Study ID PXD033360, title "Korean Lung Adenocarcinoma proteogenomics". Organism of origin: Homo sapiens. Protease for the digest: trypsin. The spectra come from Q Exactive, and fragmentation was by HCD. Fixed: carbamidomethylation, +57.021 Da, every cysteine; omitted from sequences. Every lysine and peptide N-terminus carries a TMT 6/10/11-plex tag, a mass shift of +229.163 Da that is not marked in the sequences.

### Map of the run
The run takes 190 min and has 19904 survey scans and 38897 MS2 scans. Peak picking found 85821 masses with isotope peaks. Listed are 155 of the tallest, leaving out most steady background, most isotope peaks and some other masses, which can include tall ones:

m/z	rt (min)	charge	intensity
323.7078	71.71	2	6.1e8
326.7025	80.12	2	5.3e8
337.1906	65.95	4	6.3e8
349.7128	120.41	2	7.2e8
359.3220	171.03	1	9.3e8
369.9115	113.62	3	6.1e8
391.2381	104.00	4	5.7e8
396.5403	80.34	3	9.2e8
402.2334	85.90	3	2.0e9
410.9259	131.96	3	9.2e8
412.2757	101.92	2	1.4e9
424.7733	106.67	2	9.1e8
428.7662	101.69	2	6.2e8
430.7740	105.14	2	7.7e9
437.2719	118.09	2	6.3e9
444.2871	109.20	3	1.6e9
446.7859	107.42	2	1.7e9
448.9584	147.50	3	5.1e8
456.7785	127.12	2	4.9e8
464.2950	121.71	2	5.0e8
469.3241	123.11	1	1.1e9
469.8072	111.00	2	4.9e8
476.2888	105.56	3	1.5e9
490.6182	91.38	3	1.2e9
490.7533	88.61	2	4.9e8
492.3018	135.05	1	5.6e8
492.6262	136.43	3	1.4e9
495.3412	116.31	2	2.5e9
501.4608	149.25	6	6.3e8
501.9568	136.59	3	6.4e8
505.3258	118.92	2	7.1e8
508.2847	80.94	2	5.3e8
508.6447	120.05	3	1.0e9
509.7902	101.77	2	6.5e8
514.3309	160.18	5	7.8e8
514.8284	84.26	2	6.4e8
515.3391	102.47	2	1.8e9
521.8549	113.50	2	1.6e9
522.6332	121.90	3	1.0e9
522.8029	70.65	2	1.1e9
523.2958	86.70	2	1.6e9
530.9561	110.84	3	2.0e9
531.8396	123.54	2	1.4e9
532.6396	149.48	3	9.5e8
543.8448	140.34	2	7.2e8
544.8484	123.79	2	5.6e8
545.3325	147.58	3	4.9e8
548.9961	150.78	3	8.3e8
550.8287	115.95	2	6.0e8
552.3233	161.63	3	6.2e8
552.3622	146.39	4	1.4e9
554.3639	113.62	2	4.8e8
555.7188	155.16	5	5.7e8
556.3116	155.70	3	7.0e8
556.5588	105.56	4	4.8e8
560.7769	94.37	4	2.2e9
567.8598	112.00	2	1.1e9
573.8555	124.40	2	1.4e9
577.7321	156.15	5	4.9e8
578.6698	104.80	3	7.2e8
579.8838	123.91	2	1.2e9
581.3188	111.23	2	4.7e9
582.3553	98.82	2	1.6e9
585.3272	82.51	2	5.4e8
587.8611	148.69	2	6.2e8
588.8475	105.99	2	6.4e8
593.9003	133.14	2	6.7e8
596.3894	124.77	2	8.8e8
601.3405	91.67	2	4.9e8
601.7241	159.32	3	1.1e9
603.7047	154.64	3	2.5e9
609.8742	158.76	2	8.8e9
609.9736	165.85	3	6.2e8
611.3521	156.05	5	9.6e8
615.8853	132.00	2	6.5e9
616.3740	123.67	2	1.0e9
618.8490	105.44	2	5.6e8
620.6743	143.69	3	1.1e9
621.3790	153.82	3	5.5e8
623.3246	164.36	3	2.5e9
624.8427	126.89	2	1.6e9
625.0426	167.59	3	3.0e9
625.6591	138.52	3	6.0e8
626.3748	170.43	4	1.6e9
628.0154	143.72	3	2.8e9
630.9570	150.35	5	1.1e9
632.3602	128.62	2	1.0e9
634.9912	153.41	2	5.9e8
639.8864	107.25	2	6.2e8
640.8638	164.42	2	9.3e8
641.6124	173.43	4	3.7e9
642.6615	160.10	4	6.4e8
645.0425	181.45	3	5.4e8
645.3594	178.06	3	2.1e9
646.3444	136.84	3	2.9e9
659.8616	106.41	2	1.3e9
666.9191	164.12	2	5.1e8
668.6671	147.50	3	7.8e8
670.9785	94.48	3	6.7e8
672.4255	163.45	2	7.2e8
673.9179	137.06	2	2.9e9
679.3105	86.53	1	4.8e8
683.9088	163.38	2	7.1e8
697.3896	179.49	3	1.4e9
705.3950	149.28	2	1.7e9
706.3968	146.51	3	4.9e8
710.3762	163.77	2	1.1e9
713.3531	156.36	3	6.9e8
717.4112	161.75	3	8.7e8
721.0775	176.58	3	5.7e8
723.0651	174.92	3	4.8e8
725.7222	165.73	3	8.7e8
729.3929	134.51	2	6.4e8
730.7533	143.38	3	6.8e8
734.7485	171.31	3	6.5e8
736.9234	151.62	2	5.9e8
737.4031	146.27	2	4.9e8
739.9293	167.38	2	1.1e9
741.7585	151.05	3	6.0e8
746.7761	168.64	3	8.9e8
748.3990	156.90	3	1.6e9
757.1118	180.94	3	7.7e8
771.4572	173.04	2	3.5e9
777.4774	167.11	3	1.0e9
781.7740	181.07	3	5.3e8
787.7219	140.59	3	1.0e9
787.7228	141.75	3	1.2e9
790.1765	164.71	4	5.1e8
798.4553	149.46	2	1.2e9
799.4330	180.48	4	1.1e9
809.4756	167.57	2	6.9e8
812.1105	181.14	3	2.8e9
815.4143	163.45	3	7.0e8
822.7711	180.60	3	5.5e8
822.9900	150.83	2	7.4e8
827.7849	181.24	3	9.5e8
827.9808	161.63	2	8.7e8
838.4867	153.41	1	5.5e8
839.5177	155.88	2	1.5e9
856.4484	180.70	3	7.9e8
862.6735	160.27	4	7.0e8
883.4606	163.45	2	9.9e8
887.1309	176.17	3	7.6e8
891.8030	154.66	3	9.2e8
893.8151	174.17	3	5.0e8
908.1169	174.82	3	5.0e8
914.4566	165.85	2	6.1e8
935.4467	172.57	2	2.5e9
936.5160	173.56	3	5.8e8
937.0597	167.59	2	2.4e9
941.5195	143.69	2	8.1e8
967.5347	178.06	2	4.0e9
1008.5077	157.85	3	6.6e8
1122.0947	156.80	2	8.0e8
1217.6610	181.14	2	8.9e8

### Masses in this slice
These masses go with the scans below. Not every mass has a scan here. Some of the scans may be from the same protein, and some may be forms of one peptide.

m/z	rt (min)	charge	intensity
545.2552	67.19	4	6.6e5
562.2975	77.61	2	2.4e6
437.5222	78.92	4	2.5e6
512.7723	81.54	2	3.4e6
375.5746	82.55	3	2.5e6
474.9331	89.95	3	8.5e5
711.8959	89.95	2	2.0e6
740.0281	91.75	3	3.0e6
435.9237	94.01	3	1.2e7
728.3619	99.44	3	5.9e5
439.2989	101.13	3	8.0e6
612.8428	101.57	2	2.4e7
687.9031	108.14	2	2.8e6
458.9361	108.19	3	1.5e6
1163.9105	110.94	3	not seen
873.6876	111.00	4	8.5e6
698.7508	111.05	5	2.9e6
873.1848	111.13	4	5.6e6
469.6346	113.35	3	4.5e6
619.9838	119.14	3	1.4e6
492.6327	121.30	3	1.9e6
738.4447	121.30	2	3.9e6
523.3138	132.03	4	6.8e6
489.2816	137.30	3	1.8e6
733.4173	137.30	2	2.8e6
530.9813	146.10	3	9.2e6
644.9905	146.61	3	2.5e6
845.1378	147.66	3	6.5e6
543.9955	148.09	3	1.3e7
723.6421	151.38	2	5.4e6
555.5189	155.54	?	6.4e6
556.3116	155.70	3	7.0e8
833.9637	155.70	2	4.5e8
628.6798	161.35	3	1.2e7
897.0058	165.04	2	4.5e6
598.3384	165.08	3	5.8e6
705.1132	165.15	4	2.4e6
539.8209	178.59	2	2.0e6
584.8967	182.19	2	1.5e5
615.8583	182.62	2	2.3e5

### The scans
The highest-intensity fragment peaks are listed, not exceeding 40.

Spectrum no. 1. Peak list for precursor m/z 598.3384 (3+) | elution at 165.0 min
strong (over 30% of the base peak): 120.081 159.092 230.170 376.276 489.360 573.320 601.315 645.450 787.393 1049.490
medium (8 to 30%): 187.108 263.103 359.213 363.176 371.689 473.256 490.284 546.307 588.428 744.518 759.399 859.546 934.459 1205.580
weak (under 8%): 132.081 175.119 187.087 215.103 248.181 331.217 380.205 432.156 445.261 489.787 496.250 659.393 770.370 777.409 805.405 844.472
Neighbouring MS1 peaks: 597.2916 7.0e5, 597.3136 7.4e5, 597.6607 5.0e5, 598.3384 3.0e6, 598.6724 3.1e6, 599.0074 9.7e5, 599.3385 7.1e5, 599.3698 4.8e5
Peak labels: F immonium at 120.081; W immonium at 159.092; internal-DV-CO at 187.108; internal-DV at 215.103; tag ion at 230.170; internal-FD at 263.103; a(1)+ at 331.217; b(1)+ at 359.213; y(1)+ at 376.276; a(2)+ at 445.261; b(2)+ at 473.256; y(2)+ at 489.360; a(3)+ at 573.320; y(3)+ at 588.428; b(3)+ at 601.315; y(4)+ at 645.450; y(5)+ at 744.518; a(4)+ at 759.399; b(4)-NH3+ at 770.370; b(4)+ at 787.393; y(6)+ at 859.546; b(5)+ at 934.459; b(6)+ at 1049.490; b(8)+ at 1205.580
Sequence: ENQWFDVGVIK [very high, 99%]
Protein: Host cell factor 1 (HCFC1, P51610)

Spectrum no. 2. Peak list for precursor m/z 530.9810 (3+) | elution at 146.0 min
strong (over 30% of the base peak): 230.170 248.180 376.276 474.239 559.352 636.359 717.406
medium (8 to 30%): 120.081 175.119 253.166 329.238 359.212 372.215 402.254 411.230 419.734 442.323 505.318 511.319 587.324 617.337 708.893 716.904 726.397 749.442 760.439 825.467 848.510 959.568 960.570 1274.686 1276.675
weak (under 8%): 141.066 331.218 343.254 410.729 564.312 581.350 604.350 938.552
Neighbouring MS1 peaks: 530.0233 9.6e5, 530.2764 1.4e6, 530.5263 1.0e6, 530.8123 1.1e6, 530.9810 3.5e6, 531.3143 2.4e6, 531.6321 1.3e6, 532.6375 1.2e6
Peak labels: tag ion at 230.170; y(2)++ at 253.166; a(1)+ at 331.218; b(1)+ at 359.212; b(4)++ at 372.215; y(1)+ at 376.276; b(2)+ at 474.239; y(2)+ at 505.318; y(7)++ at 559.352; b(3)+ at 587.324; y(3)+ at 636.359; b(4)-NH3+ at 726.397; y(4)+ at 749.442; b(5)-NH3+ at 825.467; y(5)+ at 848.510; b(6)-NH3+ at 938.552
Sequence: EDLRVLMEK [very high, 99%]
Protein: Protein S100-A10 (S100A10, P60903)

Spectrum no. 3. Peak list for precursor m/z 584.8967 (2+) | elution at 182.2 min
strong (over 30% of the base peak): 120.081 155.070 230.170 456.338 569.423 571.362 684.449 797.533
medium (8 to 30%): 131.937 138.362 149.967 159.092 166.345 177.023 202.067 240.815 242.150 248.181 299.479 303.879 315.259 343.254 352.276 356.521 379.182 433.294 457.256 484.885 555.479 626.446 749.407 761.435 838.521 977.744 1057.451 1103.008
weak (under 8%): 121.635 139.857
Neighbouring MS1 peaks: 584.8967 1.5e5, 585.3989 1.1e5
Peak labels: none
Sequence: unknown

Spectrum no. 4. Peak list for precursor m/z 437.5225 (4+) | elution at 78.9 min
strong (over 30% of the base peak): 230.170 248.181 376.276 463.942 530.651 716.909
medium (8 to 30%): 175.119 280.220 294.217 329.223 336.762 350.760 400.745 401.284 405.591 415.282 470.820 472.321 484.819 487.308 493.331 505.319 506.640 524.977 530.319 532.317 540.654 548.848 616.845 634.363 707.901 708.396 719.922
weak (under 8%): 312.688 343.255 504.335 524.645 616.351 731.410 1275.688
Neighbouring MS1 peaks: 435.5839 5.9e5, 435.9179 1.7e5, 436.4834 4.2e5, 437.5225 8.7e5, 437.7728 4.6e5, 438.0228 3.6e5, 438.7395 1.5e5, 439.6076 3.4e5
Peak labels: tag ion at 230.170; b(1)++ at 294.217; b(4)+++ at 329.223; b(2)++ at 350.760; y(1)+ at 376.276; b(3)++ at 415.282; b(4)-NH3++ at 484.819; y(2)-H2O+ at 487.308; b(4)++ at 493.331; y(2)+ at 505.319; b(5)-NH3++ at 548.848; y(3)-H2O+ at 616.351; y(3)+ at 634.363
Sequence: KIERQEEK [moderate, 80%]; KIREQEEK [very low, 15%]
Protein: Calcium load-activated calcium channel (TMCO1, Q9UM00), if the peptide is right

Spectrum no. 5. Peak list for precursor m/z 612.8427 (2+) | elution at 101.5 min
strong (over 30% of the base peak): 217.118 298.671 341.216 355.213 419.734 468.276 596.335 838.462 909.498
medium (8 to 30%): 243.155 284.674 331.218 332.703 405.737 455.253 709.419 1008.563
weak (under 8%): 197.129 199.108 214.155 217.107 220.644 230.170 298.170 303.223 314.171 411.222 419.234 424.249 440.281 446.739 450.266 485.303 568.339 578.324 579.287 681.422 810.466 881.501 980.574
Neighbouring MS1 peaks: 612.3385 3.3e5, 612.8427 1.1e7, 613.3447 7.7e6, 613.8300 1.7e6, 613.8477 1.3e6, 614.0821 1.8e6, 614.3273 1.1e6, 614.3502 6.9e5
Peak labels: internal-VP at 197.129; y(2)-H2O+ at 199.108; y(2)+ at 217.118; tag ion at 230.170; a(1)+ at 303.223; internal-IEA at 314.171; b(1)+ at 331.218; b(4)++ at 355.213; b(5)-NH3++ at 411.222; b(5)++ at 419.734; a(2)+ at 440.281; b(6)-NH3++ at 446.739; b(2)-H2O+ at 450.266; b(6)++ at 455.253; b(2)+ at 468.276; a(3)+ at 568.339; b(3)-H2O+ at 578.324; b(3)+ at 596.335; a(4)+ at 681.422; b(4)+ at 709.419; a(5)+ at 810.466; b(5)+ at 838.462; a(6)+ at 881.501; b(6)+ at 909.498; a(7)+ at 980.574; b(7)+ at 1008.563
Sequence: THQIEAVPT [very high, 99%]
Protein: Sterol carrier protein 2 (SCP2, P22307)

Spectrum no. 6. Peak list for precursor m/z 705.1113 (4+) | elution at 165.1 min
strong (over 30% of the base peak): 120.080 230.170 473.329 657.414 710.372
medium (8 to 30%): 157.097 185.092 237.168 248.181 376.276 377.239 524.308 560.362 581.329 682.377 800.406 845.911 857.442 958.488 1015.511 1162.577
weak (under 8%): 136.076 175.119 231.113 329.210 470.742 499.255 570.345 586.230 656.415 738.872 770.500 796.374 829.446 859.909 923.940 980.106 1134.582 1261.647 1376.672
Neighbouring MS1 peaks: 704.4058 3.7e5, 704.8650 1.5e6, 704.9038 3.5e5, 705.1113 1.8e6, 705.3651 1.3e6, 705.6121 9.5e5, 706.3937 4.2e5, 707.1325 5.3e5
Peak labels: F immonium at 120.080; internal-PS-CO at 157.097; internal-PS at 185.092; tag ion at 230.170; y(2)++ at 237.168; y(4)++ at 329.210; y(1)+ at 376.276; b(1)+ at 377.239; y(2)+ at 473.329; b(2)+ at 524.308; y(3)+ at 560.362; b(3)+ at 581.329; y(4)+ at 657.414; a(4)+ at 682.377; b(4)+ at 710.372; y(5)+ at 770.500; a(5)+ at 829.446; b(5)+ at 857.442; b(6)+ at 958.488; b(7)+ at 1015.511; a(8)+ at 1134.582; b(8)+ at 1162.577; b(9)+ at 1261.647; b(10)+ at 1376.672
Sequence: FFGEFTGFVDM[Oxidation]CVQHIPSPK [very high, 99%]
Protein: 116 kDa U5 small nuclear ribonucleoprotein component (EFTUD2, Q15029)

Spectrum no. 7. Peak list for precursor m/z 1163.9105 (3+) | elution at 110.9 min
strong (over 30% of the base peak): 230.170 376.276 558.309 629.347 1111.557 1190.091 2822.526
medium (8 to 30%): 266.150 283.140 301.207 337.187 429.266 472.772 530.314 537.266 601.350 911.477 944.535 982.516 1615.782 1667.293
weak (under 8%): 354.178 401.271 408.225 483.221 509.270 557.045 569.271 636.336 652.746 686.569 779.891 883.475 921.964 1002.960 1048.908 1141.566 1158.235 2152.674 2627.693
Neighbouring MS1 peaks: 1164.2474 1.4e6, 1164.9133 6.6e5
Peak labels: tag ion at 230.170; internal-PPA at 266.150; internal-PGQ at 283.140; b(1)+ at 301.207; y(4)-H2O++ at 337.187; internal-APGQ at 354.178; y(1)+ at 376.276; a(2)+ at 401.271; internal-PPAAA at 408.225; b(2)+ at 429.266; y(6)++ at 472.772; internal-PGQAE at 483.221; a(3)+ at 530.314; internal-PPAAAE at 537.266; b(3)+ at 558.309; internal-PREAD at 569.271; a(4)+ at 601.350; b(4)+ at 629.347; y(12)++ at 779.891; b(7)+ at 911.477; y(15)++ at 921.964; y(6)+ at 944.535; b(8)+ at 982.516; b(9)+ at 1111.557; y(20)++ at 1141.566; parent-NH3+++ at 1158.235; y(21)++ at 1190.091; y(13)+ at 1615.782
Sequence: AQEAPGQAEPPAAAEVQGAGNENEPREADK [high, 90%]
Protein: Na(+)/H(+) exchange regulatory cofactor NHE-RF1 (NHERF1, O14745)

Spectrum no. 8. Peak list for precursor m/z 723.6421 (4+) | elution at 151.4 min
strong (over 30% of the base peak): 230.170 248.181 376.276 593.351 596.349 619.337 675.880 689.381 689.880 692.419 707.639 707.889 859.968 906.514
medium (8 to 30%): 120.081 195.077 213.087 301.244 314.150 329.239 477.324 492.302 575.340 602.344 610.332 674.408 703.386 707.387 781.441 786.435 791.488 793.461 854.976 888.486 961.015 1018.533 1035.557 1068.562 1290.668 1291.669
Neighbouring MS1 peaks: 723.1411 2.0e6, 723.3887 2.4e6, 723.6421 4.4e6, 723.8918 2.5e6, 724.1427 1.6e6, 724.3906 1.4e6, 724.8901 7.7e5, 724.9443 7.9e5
Peak labels: F immonium at 120.081; tag ion at 230.170; a(1)+ at 301.244; b(1)+ at 329.239; y(1)+ at 376.276; y(2)+ at 477.324; b(2)+ at 492.302; b(3)-H2O+ at 575.340; b(3)+ at 593.351; y(8)++ at 596.349; y(14)+++ at 619.337; b(4)-H2O+ at 674.408; y(10)++ at 689.381; y(10)++ iso1 at 689.880; b(4)+ at 692.419; parent-CH4SO++++ at 707.387; parent-CH4SO++++ iso1 at 707.639; parent-CH4SO++++ iso2 at 707.889; y(12)++ at 781.441; b(5)+ at 791.488; y(5)+ at 793.461; y(13)++ at 854.976; b(6)+ at 906.514; b(7)+ at 1035.557
Sequence: VYTVVDEM[Oxidation]FLAGEIRETSQTK as its M+1 isotope [high, 90%]
Protein: AP-2 complex subunit sigma (AP2S1, P53680)

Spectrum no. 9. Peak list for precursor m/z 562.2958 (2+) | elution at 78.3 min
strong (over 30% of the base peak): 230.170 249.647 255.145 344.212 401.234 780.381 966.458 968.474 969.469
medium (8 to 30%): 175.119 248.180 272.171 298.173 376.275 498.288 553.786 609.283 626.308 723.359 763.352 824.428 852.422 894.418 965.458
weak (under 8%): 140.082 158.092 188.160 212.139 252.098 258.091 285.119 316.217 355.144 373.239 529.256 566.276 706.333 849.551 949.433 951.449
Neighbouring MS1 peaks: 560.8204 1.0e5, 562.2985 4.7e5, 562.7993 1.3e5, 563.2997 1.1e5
Peak labels: y(1)-NH3+ at 158.092; y(1)+ at 175.119; tag ion at 230.170; y(2)-NH3+ at 255.145; internal-PC at 258.091; y(2)+ at 272.171; a(1)+ at 316.217; b(1)+ at 344.212; internal-PPC at 355.144; a(2)+ at 373.239; b(2)+ at 401.234; b(3)+ at 498.288; y(4)+ at 529.256; parent-NH3++ at 553.786; y(5)-NH3+ at 609.283; y(5)+ at 626.308; y(6)-NH3+ at 706.333; y(6)+ at 723.359; y(7)-NH3+ at 763.352; y(7)+ at 780.381; a(6)+ at 824.428; b(6)+ at 852.422
Sequence: NGPPPCPR [very high, 99%]
Protein: Host cell factor 1 (HCFC1, P51610)

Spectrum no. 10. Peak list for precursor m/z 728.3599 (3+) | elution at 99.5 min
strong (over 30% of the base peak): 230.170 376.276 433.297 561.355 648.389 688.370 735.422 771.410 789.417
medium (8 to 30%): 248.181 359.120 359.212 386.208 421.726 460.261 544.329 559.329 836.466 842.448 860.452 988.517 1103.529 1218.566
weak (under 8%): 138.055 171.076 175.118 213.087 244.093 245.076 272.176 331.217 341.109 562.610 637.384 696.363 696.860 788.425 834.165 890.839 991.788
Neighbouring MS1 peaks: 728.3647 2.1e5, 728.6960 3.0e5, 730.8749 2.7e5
Peak labels: tag ion at 230.170; internal-QD at 244.093; internal-DE at 245.076; a(1)+ at 331.217; internal-QDD at 359.120; b(1)+ at 359.212; y(1)+ at 376.276; y(2)+ at 433.297; b(2)+ at 460.261; y(3)-NH3+ at 544.329; b(3)+ at 559.329; y(3)+ at 561.355; y(4)+ at 648.389; b(4)+ at 688.370; y(5)+ at 735.422; b(5)-H2O+ at 771.410; b(5)+ at 789.417; y(6)+ at 836.466; b(6)-H2O+ at 842.448; b(6)+ at 860.452; b(7)+ at 988.517; b(8)+ at 1103.529; b(9)+ at 1218.566
Sequence: ETVETAQDDETSSQGK [very high, 99%]
Protein: Dedicator of cytokinesis protein 11 (DOCK11, Q5JSL3)

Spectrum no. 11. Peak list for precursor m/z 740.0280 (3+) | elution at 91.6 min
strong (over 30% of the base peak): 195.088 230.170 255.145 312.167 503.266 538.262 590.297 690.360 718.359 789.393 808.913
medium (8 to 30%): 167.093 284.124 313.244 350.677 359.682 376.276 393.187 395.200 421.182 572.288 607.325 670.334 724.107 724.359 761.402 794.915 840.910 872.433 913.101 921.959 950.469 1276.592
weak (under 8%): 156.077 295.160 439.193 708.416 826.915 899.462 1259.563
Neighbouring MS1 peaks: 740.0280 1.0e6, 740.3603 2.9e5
Peak labels: tag ion at 230.170; y(2)+ at 255.145; internal-PEG at 284.124; y(3)+ at 312.167; internal-PEGH at 421.182; b(3)+ at 503.266; y(5)+ at 538.262; b(4)-H2O+ at 572.288; b(4)+ at 590.297; a(5)+ at 690.360; b(5)+ at 718.359; a(6)+ at 761.402; b(6)+ at 789.393; b(11)++ at 840.910; b(7)-CH4SO+ at 872.433; b(10)-CH4SO+ at 1259.563
Sequence: GTDSQAM[Oxidation]EEEKPEGHV [high, 90%]
Protein: Peptidyl-prolyl cis-trans isomerase FKBP5 (FKBP5, Q13451)

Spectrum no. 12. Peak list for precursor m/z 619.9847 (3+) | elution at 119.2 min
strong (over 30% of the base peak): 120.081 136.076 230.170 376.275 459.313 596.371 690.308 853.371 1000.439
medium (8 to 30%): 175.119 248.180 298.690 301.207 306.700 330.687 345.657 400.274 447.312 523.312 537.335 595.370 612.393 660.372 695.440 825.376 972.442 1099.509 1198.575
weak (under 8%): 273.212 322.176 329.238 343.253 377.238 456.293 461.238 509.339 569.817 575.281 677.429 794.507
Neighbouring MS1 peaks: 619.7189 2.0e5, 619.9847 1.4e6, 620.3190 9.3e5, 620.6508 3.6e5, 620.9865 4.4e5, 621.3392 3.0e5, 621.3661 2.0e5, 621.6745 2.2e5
Peak labels: F immonium at 120.081; Y immonium at 136.076; tag ion at 230.170; a(1)+ at 273.212; y(3)-CH4SO++ at 298.690; b(1)+ at 301.207; y(3)-NH3++ at 322.176; y(3)++ at 330.687; y(1)+ at 376.275; y(2)-CH4SO+ at 459.313; b(2)+ at 461.238; y(2)+ at 523.312; b(3)+ at 575.281; y(3)-CH4SO+ at 596.371; y(3)+ at 660.372; b(4)+ at 690.308; y(4)-CH4SO+ at 695.440; y(5)-CH4SO+ at 794.507; a(5)+ at 825.376; b(5)+ at 853.371; a(6)+ at 972.442; b(6)+ at 1000.439; b(7)+ at 1099.509; b(8)+ at 1198.575
Sequence: ACNDYFVVHM[Oxidation]K [very high, 99%]
Protein: Protein S100-A10 (S100A10, P60903)

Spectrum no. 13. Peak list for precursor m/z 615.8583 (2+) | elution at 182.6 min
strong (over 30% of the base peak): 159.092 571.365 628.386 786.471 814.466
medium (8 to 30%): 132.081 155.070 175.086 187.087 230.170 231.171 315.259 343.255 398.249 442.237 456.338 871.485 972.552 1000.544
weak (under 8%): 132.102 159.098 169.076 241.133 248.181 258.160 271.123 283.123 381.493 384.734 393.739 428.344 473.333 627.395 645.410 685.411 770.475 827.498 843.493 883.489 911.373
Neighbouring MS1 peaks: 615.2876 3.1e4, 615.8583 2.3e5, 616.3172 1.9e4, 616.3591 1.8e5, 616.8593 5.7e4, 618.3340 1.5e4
Peak labels: y(1)+ at 132.102; W immonium at 159.092; tag ion at 230.170; y(2)+ at 231.171; a(1)+ at 315.259; b(1)+ at 343.255; a(2)+ at 428.344; b(2)+ at 456.338; b(3)+ at 571.365; b(4)+ at 628.386; a(5)+ at 786.471; b(5)+ at 814.466; a(6)+ at 972.552; b(6)+ at 1000.544
Sequence: LLDGWWVI [very high, 99%]
Protein: Putative neutrophil cytosol factor 1B (NCF1B, A6NI72) (or a close relative)

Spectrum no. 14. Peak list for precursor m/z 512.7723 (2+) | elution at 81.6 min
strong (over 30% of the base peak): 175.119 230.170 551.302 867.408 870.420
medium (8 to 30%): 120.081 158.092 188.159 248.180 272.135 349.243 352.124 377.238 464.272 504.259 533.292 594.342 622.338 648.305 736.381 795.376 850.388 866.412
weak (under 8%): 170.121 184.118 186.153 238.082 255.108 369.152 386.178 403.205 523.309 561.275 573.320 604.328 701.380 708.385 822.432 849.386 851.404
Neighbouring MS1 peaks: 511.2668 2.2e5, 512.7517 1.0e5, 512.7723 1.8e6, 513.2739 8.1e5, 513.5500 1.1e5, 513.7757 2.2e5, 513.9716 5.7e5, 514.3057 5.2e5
Peak labels: F immonium at 120.081; y(1)-NH3+ at 158.092; y(1)+ at 175.119; tag ion at 230.170; y(2)-NH3+ at 272.135; a(1)+ at 349.243; b(1)+ at 377.238; y(3)-NH3+ at 386.178; y(3)+ at 403.205; b(2)+ at 464.272; parent-NH3++ at 504.259; y(5)+ at 561.275; a(4)+ at 594.342; b(4)-H2O+ at 604.328; b(4)+ at 622.338; y(6)+ at 648.305; a(5)+ at 708.385; b(5)+ at 736.381
Sequence: FSASNNR [high, 95%]
Protein: Isoform 4 of Serine/threonine-protein phosphatase 2A 56 kDa regulatory subunit gamma isoform (PPP2R5C, Q13362-4)

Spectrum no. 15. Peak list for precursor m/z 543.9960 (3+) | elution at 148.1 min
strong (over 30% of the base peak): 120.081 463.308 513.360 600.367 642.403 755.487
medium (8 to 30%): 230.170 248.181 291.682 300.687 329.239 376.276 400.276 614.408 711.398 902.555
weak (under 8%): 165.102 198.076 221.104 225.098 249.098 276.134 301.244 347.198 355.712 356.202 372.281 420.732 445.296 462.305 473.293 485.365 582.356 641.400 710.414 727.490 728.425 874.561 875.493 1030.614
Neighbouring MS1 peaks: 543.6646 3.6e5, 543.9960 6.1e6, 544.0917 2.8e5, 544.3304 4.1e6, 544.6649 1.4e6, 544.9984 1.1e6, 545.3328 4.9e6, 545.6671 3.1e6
Peak labels: F immonium at 120.081; internal-HS at 225.098; tag ion at 230.170; internal-FQ at 276.134; y(3)-H2O++ at 291.682; y(3)++ at 300.687; a(1)+ at 301.244; b(1)+ at 329.239; y(4)-H2O++ at 355.712; y(4)-NH3++ at 356.202; a(2)+ at 372.281; y(1)+ at 376.276; b(2)+ at 400.276; y(2)-H2O+ at 445.296; y(2)+ at 463.308; a(3)+ at 485.365; b(3)+ at 513.360; y(3)-H2O+ at 582.356; y(3)+ at 600.367; a(4)+ at 614.408; b(4)+ at 642.403; y(4)-H2O+ at 710.414; y(4)-NH3+ at 711.398; a(5)+ at 727.490; y(4)+ at 728.425; b(5)+ at 755.487; a(6)+ at 874.561; y(5)+ at 875.493; b(6)+ at 902.555; b(7)+ at 1030.614
Sequence: VALEIFQHSK [very high, 99%]
Protein: Large ribosomal subunit protein mL39 (MRPL39, Q9NYK5)

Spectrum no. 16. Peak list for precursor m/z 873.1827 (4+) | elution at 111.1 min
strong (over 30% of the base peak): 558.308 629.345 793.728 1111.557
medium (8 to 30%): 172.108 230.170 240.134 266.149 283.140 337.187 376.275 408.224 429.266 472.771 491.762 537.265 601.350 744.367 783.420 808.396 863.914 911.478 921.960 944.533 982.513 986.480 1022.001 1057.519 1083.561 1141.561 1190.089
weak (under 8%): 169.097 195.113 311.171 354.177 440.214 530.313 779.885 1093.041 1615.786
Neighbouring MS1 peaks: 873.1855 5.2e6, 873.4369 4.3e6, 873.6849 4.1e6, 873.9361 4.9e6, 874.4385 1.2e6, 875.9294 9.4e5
Same neutral mass as scan 7, in a different charge state and at about the same time. The peaks in common include that scan's y(1)+, y(6)+, y(6)++, y(12)++, y(13)+, y(15)++, y(20)++ and y(21)++.
Peak labels: internal-AP at 169.097; internal-PP at 195.113; tag ion at 230.170; internal-PAA at 240.134; internal-PPA at 266.149; internal-PGQ at 283.140; internal-PAAA at 311.171; y(4)-H2O++ at 337.187; internal-APGQ at 354.177; y(1)+ at 376.275; internal-PPAAA at 408.224; b(2)+ at 429.266; internal-PAAAE at 440.214; y(6)++ at 472.771; a(3)+ at 530.313; internal-PPAAAE at 537.265; b(3)+ at 558.308; a(4)+ at 601.350; b(4)+ at 629.345; y(11)++ at 744.367; y(12)++ at 779.885; b(6)+ at 783.420; y(21)+++ at 793.728; y(13)++ at 808.396; y(14)-NH3++ at 863.914; b(7)+ at 911.478; y(15)++ at 921.960; y(6)+ at 944.533; b(8)+ at 982.513; y(16)++ at 986.480; y(17)++ at 1022.001; y(18)++ at 1057.519; a(9)+ at 1083.561; y(19)++ at 1093.041; b(9)+ at 1111.557; y(20)++ at 1141.561; y(21)++ at 1190.089; y(13)+ at 1615.786
Sequence: AQEAPGQAEPPAAAEVQGAGNENEPREADK [very high, 99%]
Protein: Na(+)/H(+) exchange regulatory cofactor NHE-RF1 (NHERF1, O14745)

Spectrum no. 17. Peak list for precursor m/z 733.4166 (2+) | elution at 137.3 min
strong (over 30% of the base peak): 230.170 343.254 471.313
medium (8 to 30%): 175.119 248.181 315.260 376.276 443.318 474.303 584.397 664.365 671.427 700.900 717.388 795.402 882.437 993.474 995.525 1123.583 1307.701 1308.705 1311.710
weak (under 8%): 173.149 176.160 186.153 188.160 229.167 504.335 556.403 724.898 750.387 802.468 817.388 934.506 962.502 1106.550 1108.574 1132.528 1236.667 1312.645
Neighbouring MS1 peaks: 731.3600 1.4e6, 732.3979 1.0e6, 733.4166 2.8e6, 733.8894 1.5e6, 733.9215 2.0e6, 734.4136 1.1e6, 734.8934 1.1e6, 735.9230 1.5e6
Peak labels: tag ion at 230.170; a(1)+ at 315.260; b(1)+ at 343.254; y(1)+ at 376.276; a(2)+ at 443.318; b(2)+ at 471.313; y(2)+ at 504.335; a(3)+ at 556.403; b(3)+ at 584.397; y(3)+ at 664.365; b(4)+ at 671.427; parent-NH3++ at 724.898; y(4)+ at 795.402; b(5)+ at 802.468; y(5)+ at 882.437; a(6)+ at 934.506; b(6)+ at 962.502; y(6)+ at 995.525; y(7)-NH3+ at 1106.550; y(7)+ at 1123.583
Sequence: LQISMCQK [very high, 99%]
Protein: Peptidyl-prolyl cis-trans isomerase FKBP5 (FKBP5, Q13451)

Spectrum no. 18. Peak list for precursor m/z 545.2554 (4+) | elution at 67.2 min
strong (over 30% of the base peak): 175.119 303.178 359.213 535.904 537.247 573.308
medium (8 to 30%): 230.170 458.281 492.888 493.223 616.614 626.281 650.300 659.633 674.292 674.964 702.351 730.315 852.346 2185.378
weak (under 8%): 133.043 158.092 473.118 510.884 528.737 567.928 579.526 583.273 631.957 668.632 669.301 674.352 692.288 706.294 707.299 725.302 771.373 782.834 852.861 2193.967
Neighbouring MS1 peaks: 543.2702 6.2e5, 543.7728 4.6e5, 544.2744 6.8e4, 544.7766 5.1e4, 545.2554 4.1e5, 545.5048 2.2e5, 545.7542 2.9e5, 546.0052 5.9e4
Peak labels: C(cam) immonium at 133.043; y(1)-NH3+ at 158.092; y(1)+ at 175.119; tag ion at 230.170; y(2)+ at 303.178; b(1)+ at 359.213; b(2)+ at 458.281; y(12)+++ at 492.888; y(12)+++ iso1 at 493.223; y(9)-NH3++ at 528.737; y(13)+++ at 535.904; y(9)++ at 537.247; b(3)+ at 573.308; b(9)-NH3++ at 650.300; b(15)+++ at 668.632; a(4)+ at 674.352; b(4)+ at 702.351; y(6)+ at 706.294; y(12)-NH3++ at 730.315; y(14)-NH3++ at 852.346
Sequence: EVDECSRPNRGGCEQR [high, 95%]
Protein: Bone morphogenetic protein 1 (BMP1, P13497)

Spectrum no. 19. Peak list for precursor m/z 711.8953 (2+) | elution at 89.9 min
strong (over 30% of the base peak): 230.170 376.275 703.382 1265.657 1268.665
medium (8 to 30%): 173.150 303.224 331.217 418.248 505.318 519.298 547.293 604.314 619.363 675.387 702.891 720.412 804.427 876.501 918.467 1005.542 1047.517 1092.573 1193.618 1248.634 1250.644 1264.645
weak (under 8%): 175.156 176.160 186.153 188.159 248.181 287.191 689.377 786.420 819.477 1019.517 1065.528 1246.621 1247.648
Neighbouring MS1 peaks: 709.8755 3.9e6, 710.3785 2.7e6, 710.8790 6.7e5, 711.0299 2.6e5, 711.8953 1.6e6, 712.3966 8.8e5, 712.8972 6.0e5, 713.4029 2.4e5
Peak labels: tag ion at 230.170; a(1)+ at 303.224; b(1)+ at 331.217; y(1)+ at 376.275; b(2)+ at 418.248; y(2)+ at 505.318; a(3)+ at 519.298; b(3)+ at 547.293; b(4)+ at 604.314; y(3)+ at 619.363; a(5)+ at 675.387; parent-H2O++ at 702.891; b(5)+ at 703.382; y(4)+ at 720.412; b(6)-H2O+ at 786.420; b(6)+ at 804.427; y(5)+ at 819.477; y(6)+ at 876.501; b(7)+ at 918.467; y(7)+ at 1005.542; a(8)+ at 1019.517; b(8)+ at 1047.517; y(8)+ at 1092.573
Sequence: TSEGVTNEK [very high, 99%]
Protein: Peptidyl-prolyl cis-trans isomerase FKBP5 (FKBP5, Q13451)

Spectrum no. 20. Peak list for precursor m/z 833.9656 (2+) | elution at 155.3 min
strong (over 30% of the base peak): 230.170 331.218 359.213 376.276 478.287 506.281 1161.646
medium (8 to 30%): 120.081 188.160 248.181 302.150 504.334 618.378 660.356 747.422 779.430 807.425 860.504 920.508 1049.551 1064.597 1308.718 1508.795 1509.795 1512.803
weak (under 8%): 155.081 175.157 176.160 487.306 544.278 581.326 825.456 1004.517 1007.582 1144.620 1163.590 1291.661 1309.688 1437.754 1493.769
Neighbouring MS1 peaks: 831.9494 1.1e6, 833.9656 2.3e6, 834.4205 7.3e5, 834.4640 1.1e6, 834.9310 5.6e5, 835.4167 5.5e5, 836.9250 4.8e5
Peak labels: F immonium at 120.081; internal-PG at 155.081; tag ion at 230.170; internal-FPG at 302.150; a(1)+ at 331.218; b(1)+ at 359.213; y(1)+ at 376.276; a(2)+ at 478.287; y(2)-NH3+ at 487.306; y(2)+ at 504.334; b(2)+ at 506.281; internal-PGFLE at 544.278; y(8)++ at 581.326; y(3)+ at 618.378; b(4)+ at 660.356; y(4)+ at 747.422; a(5)+ at 779.430; b(5)+ at 807.425; parent-NH3++ at 825.456; y(5)+ at 860.504; b(6)+ at 920.508; y(6)+ at 1007.582; b(7)+ at 1049.551; y(7)+ at 1064.597; y(8)-NH3+ at 1144.620; y(8)+ at 1161.646; b(8)+ at 1163.590; b(9)+ at 1291.661; y(9)+ at 1308.718
Sequence: EFPGFLENQK [very high, 99%]
Protein: Protein S100-A10 (S100A10, P60903)

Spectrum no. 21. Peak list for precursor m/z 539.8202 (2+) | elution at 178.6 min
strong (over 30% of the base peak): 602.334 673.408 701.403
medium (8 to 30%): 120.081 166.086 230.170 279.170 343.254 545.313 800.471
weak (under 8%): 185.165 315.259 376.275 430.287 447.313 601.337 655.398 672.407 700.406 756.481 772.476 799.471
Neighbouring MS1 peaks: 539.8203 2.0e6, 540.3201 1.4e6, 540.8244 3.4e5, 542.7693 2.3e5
Peak labels: F immonium at 120.081; y(1)+ at 166.086; tag ion at 230.170; y(2)+ at 279.170; a(1)+ at 315.259; b(1)+ at 343.254; b(2)+ at 430.287; b(3)+ at 545.313; b(4)+ at 602.334; a(5)+ at 673.408; b(5)+ at 701.403; a(6)+ at 772.476; b(6)+ at 800.471
Sequence: ISDGVVLF [very high, 99%]
Protein: 116 kDa U5 small nuclear ribonucleoprotein component (EFTUD2, Q15029)

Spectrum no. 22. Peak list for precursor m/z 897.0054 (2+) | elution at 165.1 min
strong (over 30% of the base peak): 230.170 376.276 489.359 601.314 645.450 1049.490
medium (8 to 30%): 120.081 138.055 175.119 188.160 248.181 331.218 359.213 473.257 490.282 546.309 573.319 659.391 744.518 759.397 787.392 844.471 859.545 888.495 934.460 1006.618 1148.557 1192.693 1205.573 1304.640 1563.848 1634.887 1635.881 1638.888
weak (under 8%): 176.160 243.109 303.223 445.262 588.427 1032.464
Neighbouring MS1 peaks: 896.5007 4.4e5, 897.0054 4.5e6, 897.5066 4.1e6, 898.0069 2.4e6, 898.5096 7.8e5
Same neutral mass as scan 1, in a different charge state and at about the same time. Shared peaks include that scan's b(6)+, b(8)+, y(1)+, y(2)+, y(3)+, y(4)+, y(5)+ and y(6)+.
Peak labels: F immonium at 120.081; tag ion at 230.170; internal-NQ at 243.109; a(1)+ at 331.218; b(1)+ at 359.213; y(1)+ at 376.276; a(2)+ at 445.262; b(2)+ at 473.257; y(2)+ at 489.359; a(3)+ at 573.319; y(3)+ at 588.427; b(3)+ at 601.314; y(4)+ at 645.450; y(5)+ at 744.518; a(4)+ at 759.397; b(4)+ at 787.392; y(6)+ at 859.545; parent-NH3++ at 888.495; b(5)+ at 934.460; y(7)+ at 1006.618; b(6)-NH3+ at 1032.464; b(6)+ at 1049.490; b(7)+ at 1148.557; y(8)+ at 1192.693; b(8)+ at 1205.573; b(9)+ at 1304.640
Sequence: ENQWFDVGVIK [very high, 99%]
Protein: Host cell factor 1 (HCFC1, P51610)

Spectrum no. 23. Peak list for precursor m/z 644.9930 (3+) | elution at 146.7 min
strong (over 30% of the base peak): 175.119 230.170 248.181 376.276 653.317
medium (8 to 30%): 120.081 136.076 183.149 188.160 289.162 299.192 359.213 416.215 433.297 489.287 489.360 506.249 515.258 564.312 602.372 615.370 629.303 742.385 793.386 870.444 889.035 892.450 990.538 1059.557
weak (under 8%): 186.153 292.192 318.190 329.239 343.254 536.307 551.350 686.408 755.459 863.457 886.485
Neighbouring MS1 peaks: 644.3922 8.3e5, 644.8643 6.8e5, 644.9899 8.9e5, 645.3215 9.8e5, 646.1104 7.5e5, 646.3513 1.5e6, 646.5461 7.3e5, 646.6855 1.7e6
Peak labels: F immonium at 120.081; y(1)+ at 175.119; tag ion at 230.170; y(2)+ at 289.162; b(1)+ at 359.213; b(2)+ at 506.249; y(4)+ at 515.258; y(5)+ at 629.303; b(3)+ at 653.317; y(6)+ at 742.385; b(5)+ at 863.457; y(8)+ at 870.444
Sequence: EM[Oxidation]FPIEAGAINPENR [very high, 99%]
Protein: Putative neutrophil cytosol factor 1B (NCF1B, A6NI72) (or a close relative)

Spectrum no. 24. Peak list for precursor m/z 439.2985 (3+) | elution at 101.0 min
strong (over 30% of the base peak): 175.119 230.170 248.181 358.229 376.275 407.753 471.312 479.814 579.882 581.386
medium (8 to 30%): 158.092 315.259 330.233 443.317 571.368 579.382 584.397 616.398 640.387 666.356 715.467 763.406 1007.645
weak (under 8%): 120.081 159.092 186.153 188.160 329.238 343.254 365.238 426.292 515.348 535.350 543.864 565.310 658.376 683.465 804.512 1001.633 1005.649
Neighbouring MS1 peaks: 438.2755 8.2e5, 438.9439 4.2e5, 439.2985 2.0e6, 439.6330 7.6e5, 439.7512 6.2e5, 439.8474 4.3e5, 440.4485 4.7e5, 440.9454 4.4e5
Peak labels: tag ion at 230.170; a(1)+ at 330.233; b(1)+ at 358.229; y(1)+ at 376.275; a(2)+ at 443.317; b(2)+ at 471.312; y(2)-NH3+ at 515.348; b(3)+ at 584.397; y(3)-NH3+ at 616.398; b(4)+ at 683.465; y(4)-NH3+ at 715.467
Sequence: QIIVTRK [very high, 98%]
Protein: Pre-mRNA-processing-splicing factor 8 (PRPF8, Q6P2Q9)

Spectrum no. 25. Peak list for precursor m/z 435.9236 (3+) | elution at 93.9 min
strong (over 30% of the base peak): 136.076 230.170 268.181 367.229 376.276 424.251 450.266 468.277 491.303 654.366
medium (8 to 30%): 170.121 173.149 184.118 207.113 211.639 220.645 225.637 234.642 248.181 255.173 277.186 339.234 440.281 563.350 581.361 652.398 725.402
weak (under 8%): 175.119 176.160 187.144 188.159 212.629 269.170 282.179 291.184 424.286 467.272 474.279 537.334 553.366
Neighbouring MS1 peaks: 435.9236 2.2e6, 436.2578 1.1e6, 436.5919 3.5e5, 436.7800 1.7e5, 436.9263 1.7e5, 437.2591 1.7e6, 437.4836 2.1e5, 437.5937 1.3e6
Peak labels: Y immonium at 136.076; b(1)++ at 184.118; b(2)-H2O++ at 225.637; tag ion at 230.170; b(2)++ at 234.642; b(3)-H2O++ at 282.179; b(3)++ at 291.184; a(1)+ at 339.234; b(1)+ at 367.229; y(1)+ at 376.276; a(2)+ at 440.281; b(2)-H2O+ at 450.266; b(2)+ at 468.277; y(2)-NH3+ at 474.279; y(2)+ at 491.303; a(3)+ at 553.366; b(3)-H2O+ at 563.350; b(3)+ at 581.361; b(4)+ at 652.398; y(3)+ at 654.366; y(4)+ at 725.402
Sequence: HTLAYDK [very high, 99%]
Protein: Pre-mRNA-processing-splicing factor 8 (PRPF8, Q6P2Q9)

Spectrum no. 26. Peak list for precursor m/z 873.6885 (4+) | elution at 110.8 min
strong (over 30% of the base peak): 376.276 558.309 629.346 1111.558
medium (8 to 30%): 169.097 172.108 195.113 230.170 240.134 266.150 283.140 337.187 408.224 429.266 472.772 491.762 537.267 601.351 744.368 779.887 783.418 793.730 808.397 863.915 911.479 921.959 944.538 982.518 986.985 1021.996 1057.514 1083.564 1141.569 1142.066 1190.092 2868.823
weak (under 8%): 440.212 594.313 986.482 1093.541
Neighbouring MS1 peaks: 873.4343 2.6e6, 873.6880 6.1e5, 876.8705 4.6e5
Peak labels: internal-AP at 169.097; internal-PP at 195.113; tag ion at 230.170; internal-PAA at 240.134; internal-PPA at 266.150; internal-PGQ at 283.140; y(4)-H2O++ at 337.187; y(1)+ at 376.276; internal-PPAAA at 408.224; b(2)+ at 429.266; internal-PAAAE at 440.212; y(6)++ at 472.772; internal-PPAAAE at 537.267; b(3)+ at 558.309; y(8)++ at 594.313; a(4)+ at 601.351; b(4)+ at 629.346; y(11)++ at 744.368; y(12)++ at 779.887; b(6)+ at 783.418; y(21)+++ at 793.730; y(13)++ at 808.397; y(14)-NH3++ at 863.915; b(7)+ at 911.479; y(15)++ at 921.959; y(6)+ at 944.538; b(8)+ at 982.518; y(16)++ at 986.482; y(16)++ iso1 at 986.985; y(17)++ at 1021.996; y(18)++ at 1057.514; a(9)+ at 1083.564; b(9)-H2O+ at 1093.541; b(9)+ at 1111.558; y(20)++ at 1141.569; y(20)++ iso1 at 1142.066; y(21)++ at 1190.092
Sequence: AQEAPGQAEPPAAAEVQGAGNENEPREADK as its M+2 isotope [very high, 99%]
Protein: Na(+)/H(+) exchange regulatory cofactor NHE-RF1 (NHERF1, O14745)

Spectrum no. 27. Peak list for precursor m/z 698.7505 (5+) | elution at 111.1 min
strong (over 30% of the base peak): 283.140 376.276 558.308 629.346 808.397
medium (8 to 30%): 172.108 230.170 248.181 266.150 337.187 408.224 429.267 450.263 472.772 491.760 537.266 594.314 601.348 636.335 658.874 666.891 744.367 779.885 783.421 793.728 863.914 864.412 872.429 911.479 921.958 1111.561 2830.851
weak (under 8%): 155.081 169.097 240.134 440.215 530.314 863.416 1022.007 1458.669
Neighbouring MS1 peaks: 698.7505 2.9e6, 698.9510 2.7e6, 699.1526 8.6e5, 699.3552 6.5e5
The same neutral mass as scan 7, at another charge and at about the same time. The peaks in common include scan 7's b(3)+, b(4)+, b(7)+, b(9)+, y(1)+, y(6)++, y(12)++ and y(15)++.
Peak labels: internal-PG at 155.081; internal-AP at 169.097; tag ion at 230.170; internal-PAA at 240.134; internal-PPA at 266.150; internal-PGQ at 283.140; y(4)-H2O++ at 337.187; y(1)+ at 376.276; internal-PPAAA at 408.224; b(2)+ at 429.267; internal-PAAAE at 440.215; y(6)++ at 472.772; a(3)+ at 530.314; internal-PPAAAE at 537.266; b(3)+ at 558.308; y(8)++ at 594.314; a(4)+ at 601.348; b(4)+ at 629.346; y(11)++ at 744.367; y(12)++ at 779.885; b(6)+ at 783.421; y(21)+++ at 793.728; y(13)++ at 808.397; y(14)-H2O++ at 863.416; y(14)-NH3++ at 863.914; y(14)-NH3++ iso1 at 864.412; y(14)++ at 872.429; b(7)+ at 911.479; y(15)++ at 921.958; y(17)++ at 1022.007; b(9)+ at 1111.561
Sequence: AQEAPGQAEPPAAAEVQGAGNENEPREADK [very high, 99%]
Protein: Na(+)/H(+) exchange regulatory cofactor NHE-RF1 (NHERF1, O14745)

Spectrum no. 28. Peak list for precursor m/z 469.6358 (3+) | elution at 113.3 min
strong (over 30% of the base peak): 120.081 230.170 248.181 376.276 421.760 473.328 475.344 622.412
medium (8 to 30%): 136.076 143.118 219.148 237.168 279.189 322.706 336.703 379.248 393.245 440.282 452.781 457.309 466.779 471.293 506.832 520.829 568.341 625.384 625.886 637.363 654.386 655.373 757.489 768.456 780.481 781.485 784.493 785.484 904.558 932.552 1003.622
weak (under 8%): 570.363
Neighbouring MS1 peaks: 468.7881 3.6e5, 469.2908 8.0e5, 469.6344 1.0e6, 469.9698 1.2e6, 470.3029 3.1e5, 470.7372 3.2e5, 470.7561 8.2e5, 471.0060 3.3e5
Peak labels: F immonium at 120.081; tag ion at 230.170; b(4)++ at 336.703; y(1)+ at 376.276; b(5)++ at 393.245; b(2)-NH3+ at 440.282; b(2)+ at 457.309; b(6)++ at 466.779; y(2)+ at 475.344; b(3)-NH3+ at 568.341; y(3)+ at 622.412; b(4)-H2O+ at 654.386; b(4)-NH3+ at 655.373; a(5)+ at 757.489; b(5)-NH3+ at 768.456; b(5)+ at 785.484; a(6)+ at 904.558; b(6)+ at 932.552; y(7)-H2O+ at 1003.622
Sequence: RAQSLFVK [very high, 99%]
Protein: Dedicator of cytokinesis protein 11 (DOCK11, Q5JSL3)

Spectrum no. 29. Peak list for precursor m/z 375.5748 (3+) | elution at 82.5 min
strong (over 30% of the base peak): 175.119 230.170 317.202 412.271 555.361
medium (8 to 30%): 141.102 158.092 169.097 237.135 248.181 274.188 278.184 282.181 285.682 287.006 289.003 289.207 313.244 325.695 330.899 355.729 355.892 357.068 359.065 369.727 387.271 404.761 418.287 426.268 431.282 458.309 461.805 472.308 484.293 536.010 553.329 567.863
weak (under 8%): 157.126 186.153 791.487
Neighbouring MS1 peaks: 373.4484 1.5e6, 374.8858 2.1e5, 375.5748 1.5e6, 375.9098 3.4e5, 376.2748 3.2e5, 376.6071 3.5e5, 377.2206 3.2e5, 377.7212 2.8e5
Peak labels: internal-PA-CO at 141.102; y(1)-NH3+ at 158.092; internal-PA at 169.097; y(1)+ at 175.119; tag ion at 230.170; y(2)+ at 274.188; y(5)++ at 278.184; internal-PAL at 282.181; b(3)++ at 285.682; a(1)+ at 289.207; b(1)+ at 317.202; b(4)-NH3++ at 325.695; b(5)++ at 369.727; y(3)+ at 387.271; y(7)++ at 404.761; b(6)++ at 426.268; y(4)+ at 458.309; b(3)-NH3+ at 553.329; y(5)+ at 555.361; y(7)-NH3+ at 791.487
Sequence: SPRPALVR [very high, 99%]
Protein: Na(+)/H(+) exchange regulatory cofactor NHE-RF1 (NHERF1, O14745)

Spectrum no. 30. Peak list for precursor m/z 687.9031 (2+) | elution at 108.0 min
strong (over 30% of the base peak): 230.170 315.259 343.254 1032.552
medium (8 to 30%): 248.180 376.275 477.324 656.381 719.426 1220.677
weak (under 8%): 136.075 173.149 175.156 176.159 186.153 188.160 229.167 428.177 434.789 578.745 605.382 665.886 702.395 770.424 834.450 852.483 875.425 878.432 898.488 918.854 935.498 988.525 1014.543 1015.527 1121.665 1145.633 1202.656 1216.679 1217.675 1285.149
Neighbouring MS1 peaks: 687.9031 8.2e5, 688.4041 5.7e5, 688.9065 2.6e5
Peak labels: tag ion at 230.170; a(1)+ at 315.259; b(1)+ at 343.254; y(1)+ at 376.275; internal-PTDN at 428.177; y(2)+ at 477.324; y(3)+ at 605.382; b(4)+ at 656.381; y(4)-NH3+ at 702.395; y(4)+ at 719.426; b(5)+ at 770.424; y(5)+ at 834.450; b(6)+ at 898.488; y(6)+ at 935.498; y(7)-H2O+ at 1014.543; y(7)-NH3+ at 1015.527; y(7)+ at 1032.552
Sequence: LPTDNQTK [very high, 99%]
Protein: Putative neutrophil cytosol factor 1B (NCF1B, A6NI72) (or a close relative)

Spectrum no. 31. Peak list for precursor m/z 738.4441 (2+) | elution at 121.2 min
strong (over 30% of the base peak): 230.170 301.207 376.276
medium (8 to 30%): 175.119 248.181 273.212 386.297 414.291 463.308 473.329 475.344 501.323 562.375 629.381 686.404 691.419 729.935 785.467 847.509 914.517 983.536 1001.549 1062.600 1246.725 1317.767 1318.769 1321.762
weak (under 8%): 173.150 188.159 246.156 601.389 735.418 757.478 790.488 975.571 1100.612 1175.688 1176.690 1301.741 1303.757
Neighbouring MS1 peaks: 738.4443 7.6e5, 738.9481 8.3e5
Peak labels: tag ion at 230.170; a(1)+ at 273.212; b(1)+ at 301.207; y(1)+ at 376.276; a(2)+ at 386.297; b(2)+ at 414.291; a(3)+ at 473.329; y(2)+ at 475.344; b(3)+ at 501.323; y(3)+ at 562.375; a(4)+ at 601.389; b(4)+ at 629.381; b(5)+ at 686.404; y(4)+ at 691.419; parent-NH3++ at 729.935; a(6)+ at 757.478; b(6)+ at 785.467; y(5)+ at 790.488; y(6)+ at 847.509; b(7)+ at 914.517; y(7)+ at 975.571; b(8)-H2O+ at 983.536; b(8)+ at 1001.549; y(8)+ at 1062.600; b(9)+ at 1100.612; y(9)+ at 1175.688; y(9)+ iso1 at 1176.690
Sequence: ALSQGVESVK [very high, 99%]
Protein: Mitochondrial import inner membrane translocase subunit TIM44 (TIMM44, O43615)

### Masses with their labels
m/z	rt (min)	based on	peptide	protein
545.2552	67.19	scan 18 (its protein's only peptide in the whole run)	EVDECSRPNRGGCEQR	BMP1 (rests on one peptide)
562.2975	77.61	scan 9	NGPPPCPR	HCFC1
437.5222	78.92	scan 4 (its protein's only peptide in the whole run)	KIERQEEK (uncertain)	TMCO1, if the peptide is right (rests on one peptide)
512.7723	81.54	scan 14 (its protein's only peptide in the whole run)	FSASNNR	PPP2R5C (rests on one peptide)
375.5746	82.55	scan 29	SPRPALVR	NHERF1
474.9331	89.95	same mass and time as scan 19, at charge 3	TSEGVTNEK	FKBP5
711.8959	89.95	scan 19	TSEGVTNEK	FKBP5
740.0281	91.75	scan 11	GTDSQAM[Oxidation]EEEKPEGHV	FKBP5
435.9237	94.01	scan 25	HTLAYDK	PRPF8
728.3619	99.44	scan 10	ETVETAQDDETSSQGK	DOCK11
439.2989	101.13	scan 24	QIIVTRK	PRPF8
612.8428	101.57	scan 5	THQIEAVPT	SCP2
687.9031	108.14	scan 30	LPTDNQTK	NCF1B (or a close relative)
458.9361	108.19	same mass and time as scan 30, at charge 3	LPTDNQTK	NCF1B (or a close relative)
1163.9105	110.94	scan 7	AQEAPGQAEPPAAAEVQGAGNENEPREADK	NHERF1
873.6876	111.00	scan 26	AQEAPGQAEPPAAAEVQGAGNENEPREADK as its M+2 isotope	NHERF1
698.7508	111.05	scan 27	AQEAPGQAEPPAAAEVQGAGNENEPREADK	NHERF1
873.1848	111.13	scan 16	AQEAPGQAEPPAAAEVQGAGNENEPREADK	NHERF1
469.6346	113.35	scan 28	RAQSLFVK	DOCK11
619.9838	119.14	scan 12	ACNDYFVVHM[Oxidation]K	S100A10
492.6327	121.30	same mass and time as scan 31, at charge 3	ALSQGVESVK	TIMM44
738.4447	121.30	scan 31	ALSQGVESVK	TIMM44
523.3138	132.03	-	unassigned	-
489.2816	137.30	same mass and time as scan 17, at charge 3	LQISMCQK	FKBP5
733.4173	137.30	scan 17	LQISMCQK	FKBP5
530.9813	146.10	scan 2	EDLRVLMEK	S100A10
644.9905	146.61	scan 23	EM[Oxidation]FPIEAGAINPENR	NCF1B (or a close relative)
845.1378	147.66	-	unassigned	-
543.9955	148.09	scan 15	VALEIFQHSK	MRPL39
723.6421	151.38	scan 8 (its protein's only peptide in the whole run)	VYTVVDEM[Oxidation]FLAGEIRETSQTK as its M+1 isotope	AP2S1 (rests on one peptide)
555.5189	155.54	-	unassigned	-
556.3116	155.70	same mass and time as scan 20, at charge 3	EFPGFLENQK	S100A10
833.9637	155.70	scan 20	EFPGFLENQK	S100A10
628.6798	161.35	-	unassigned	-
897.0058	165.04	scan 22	ENQWFDVGVIK	HCFC1
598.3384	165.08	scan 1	ENQWFDVGVIK	HCFC1
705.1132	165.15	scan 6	FFGEFTGFVDM[Oxidation]CVQHIPSPK	EFTUD2
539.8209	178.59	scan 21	ISDGVVLF	EFTUD2
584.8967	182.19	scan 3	unassigned	-
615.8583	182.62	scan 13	LLDGWWVI	NCF1B (or a close relative)

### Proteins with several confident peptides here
- Scans 1, 9 and 22: 2 peptides of Host cell factor 1 (HCFC1, P51610). These scans cover residues 130-137 and 1809-1819 of its 2035 residues.
- Scans 2, 12 and 20: 3 peptides of Protein S100-A10 (S100A10, P60903). These scans cover residues 29-47 and 82-92 of its 97 residues.
- Scans 6 and 21: 2 peptides of 116 kDa U5 small nuclear ribonucleoprotein component (EFTUD2, Q15029). These scans cover residues 221-228 and 423-442 of its 972 residues.
- Scans 7, 16, 26, 27 and 29: 2 peptides of Na(+)/H(+) exchange regulatory cofactor NHE-RF1 (NHERF1, O14745). These scans cover residues 113-142 and 280-287 of its 358 residues.
- Scans 10 and 28: 2 peptides of Dedicator of cytokinesis protein 11 (DOCK11, Q5JSL3). These scans cover residues 95-102 and 284-299 of its 2073 residues.
- Scans 11, 17 and 19: 3 peptides of Peptidyl-prolyl cis-trans isomerase FKBP5 (FKBP5, Q13451). These scans cover residues 389-396 and 433-457 of its 457 residues.
- Scans 13, 23 and 30: 3 peptides of Putative neutrophil cytosol factor 1B (NCF1B, A6NI72). These scans cover residues 57-71, 128-135 and 260-267 of its 391 residues. Each could also come from a close relative.
- Scans 24 and 25: 2 peptides of Pre-mRNA-processing-splicing factor 8 (PRPF8, Q6P2Q9). These scans cover residues 1428-1434 and 1860-1866 of its 2335 residues.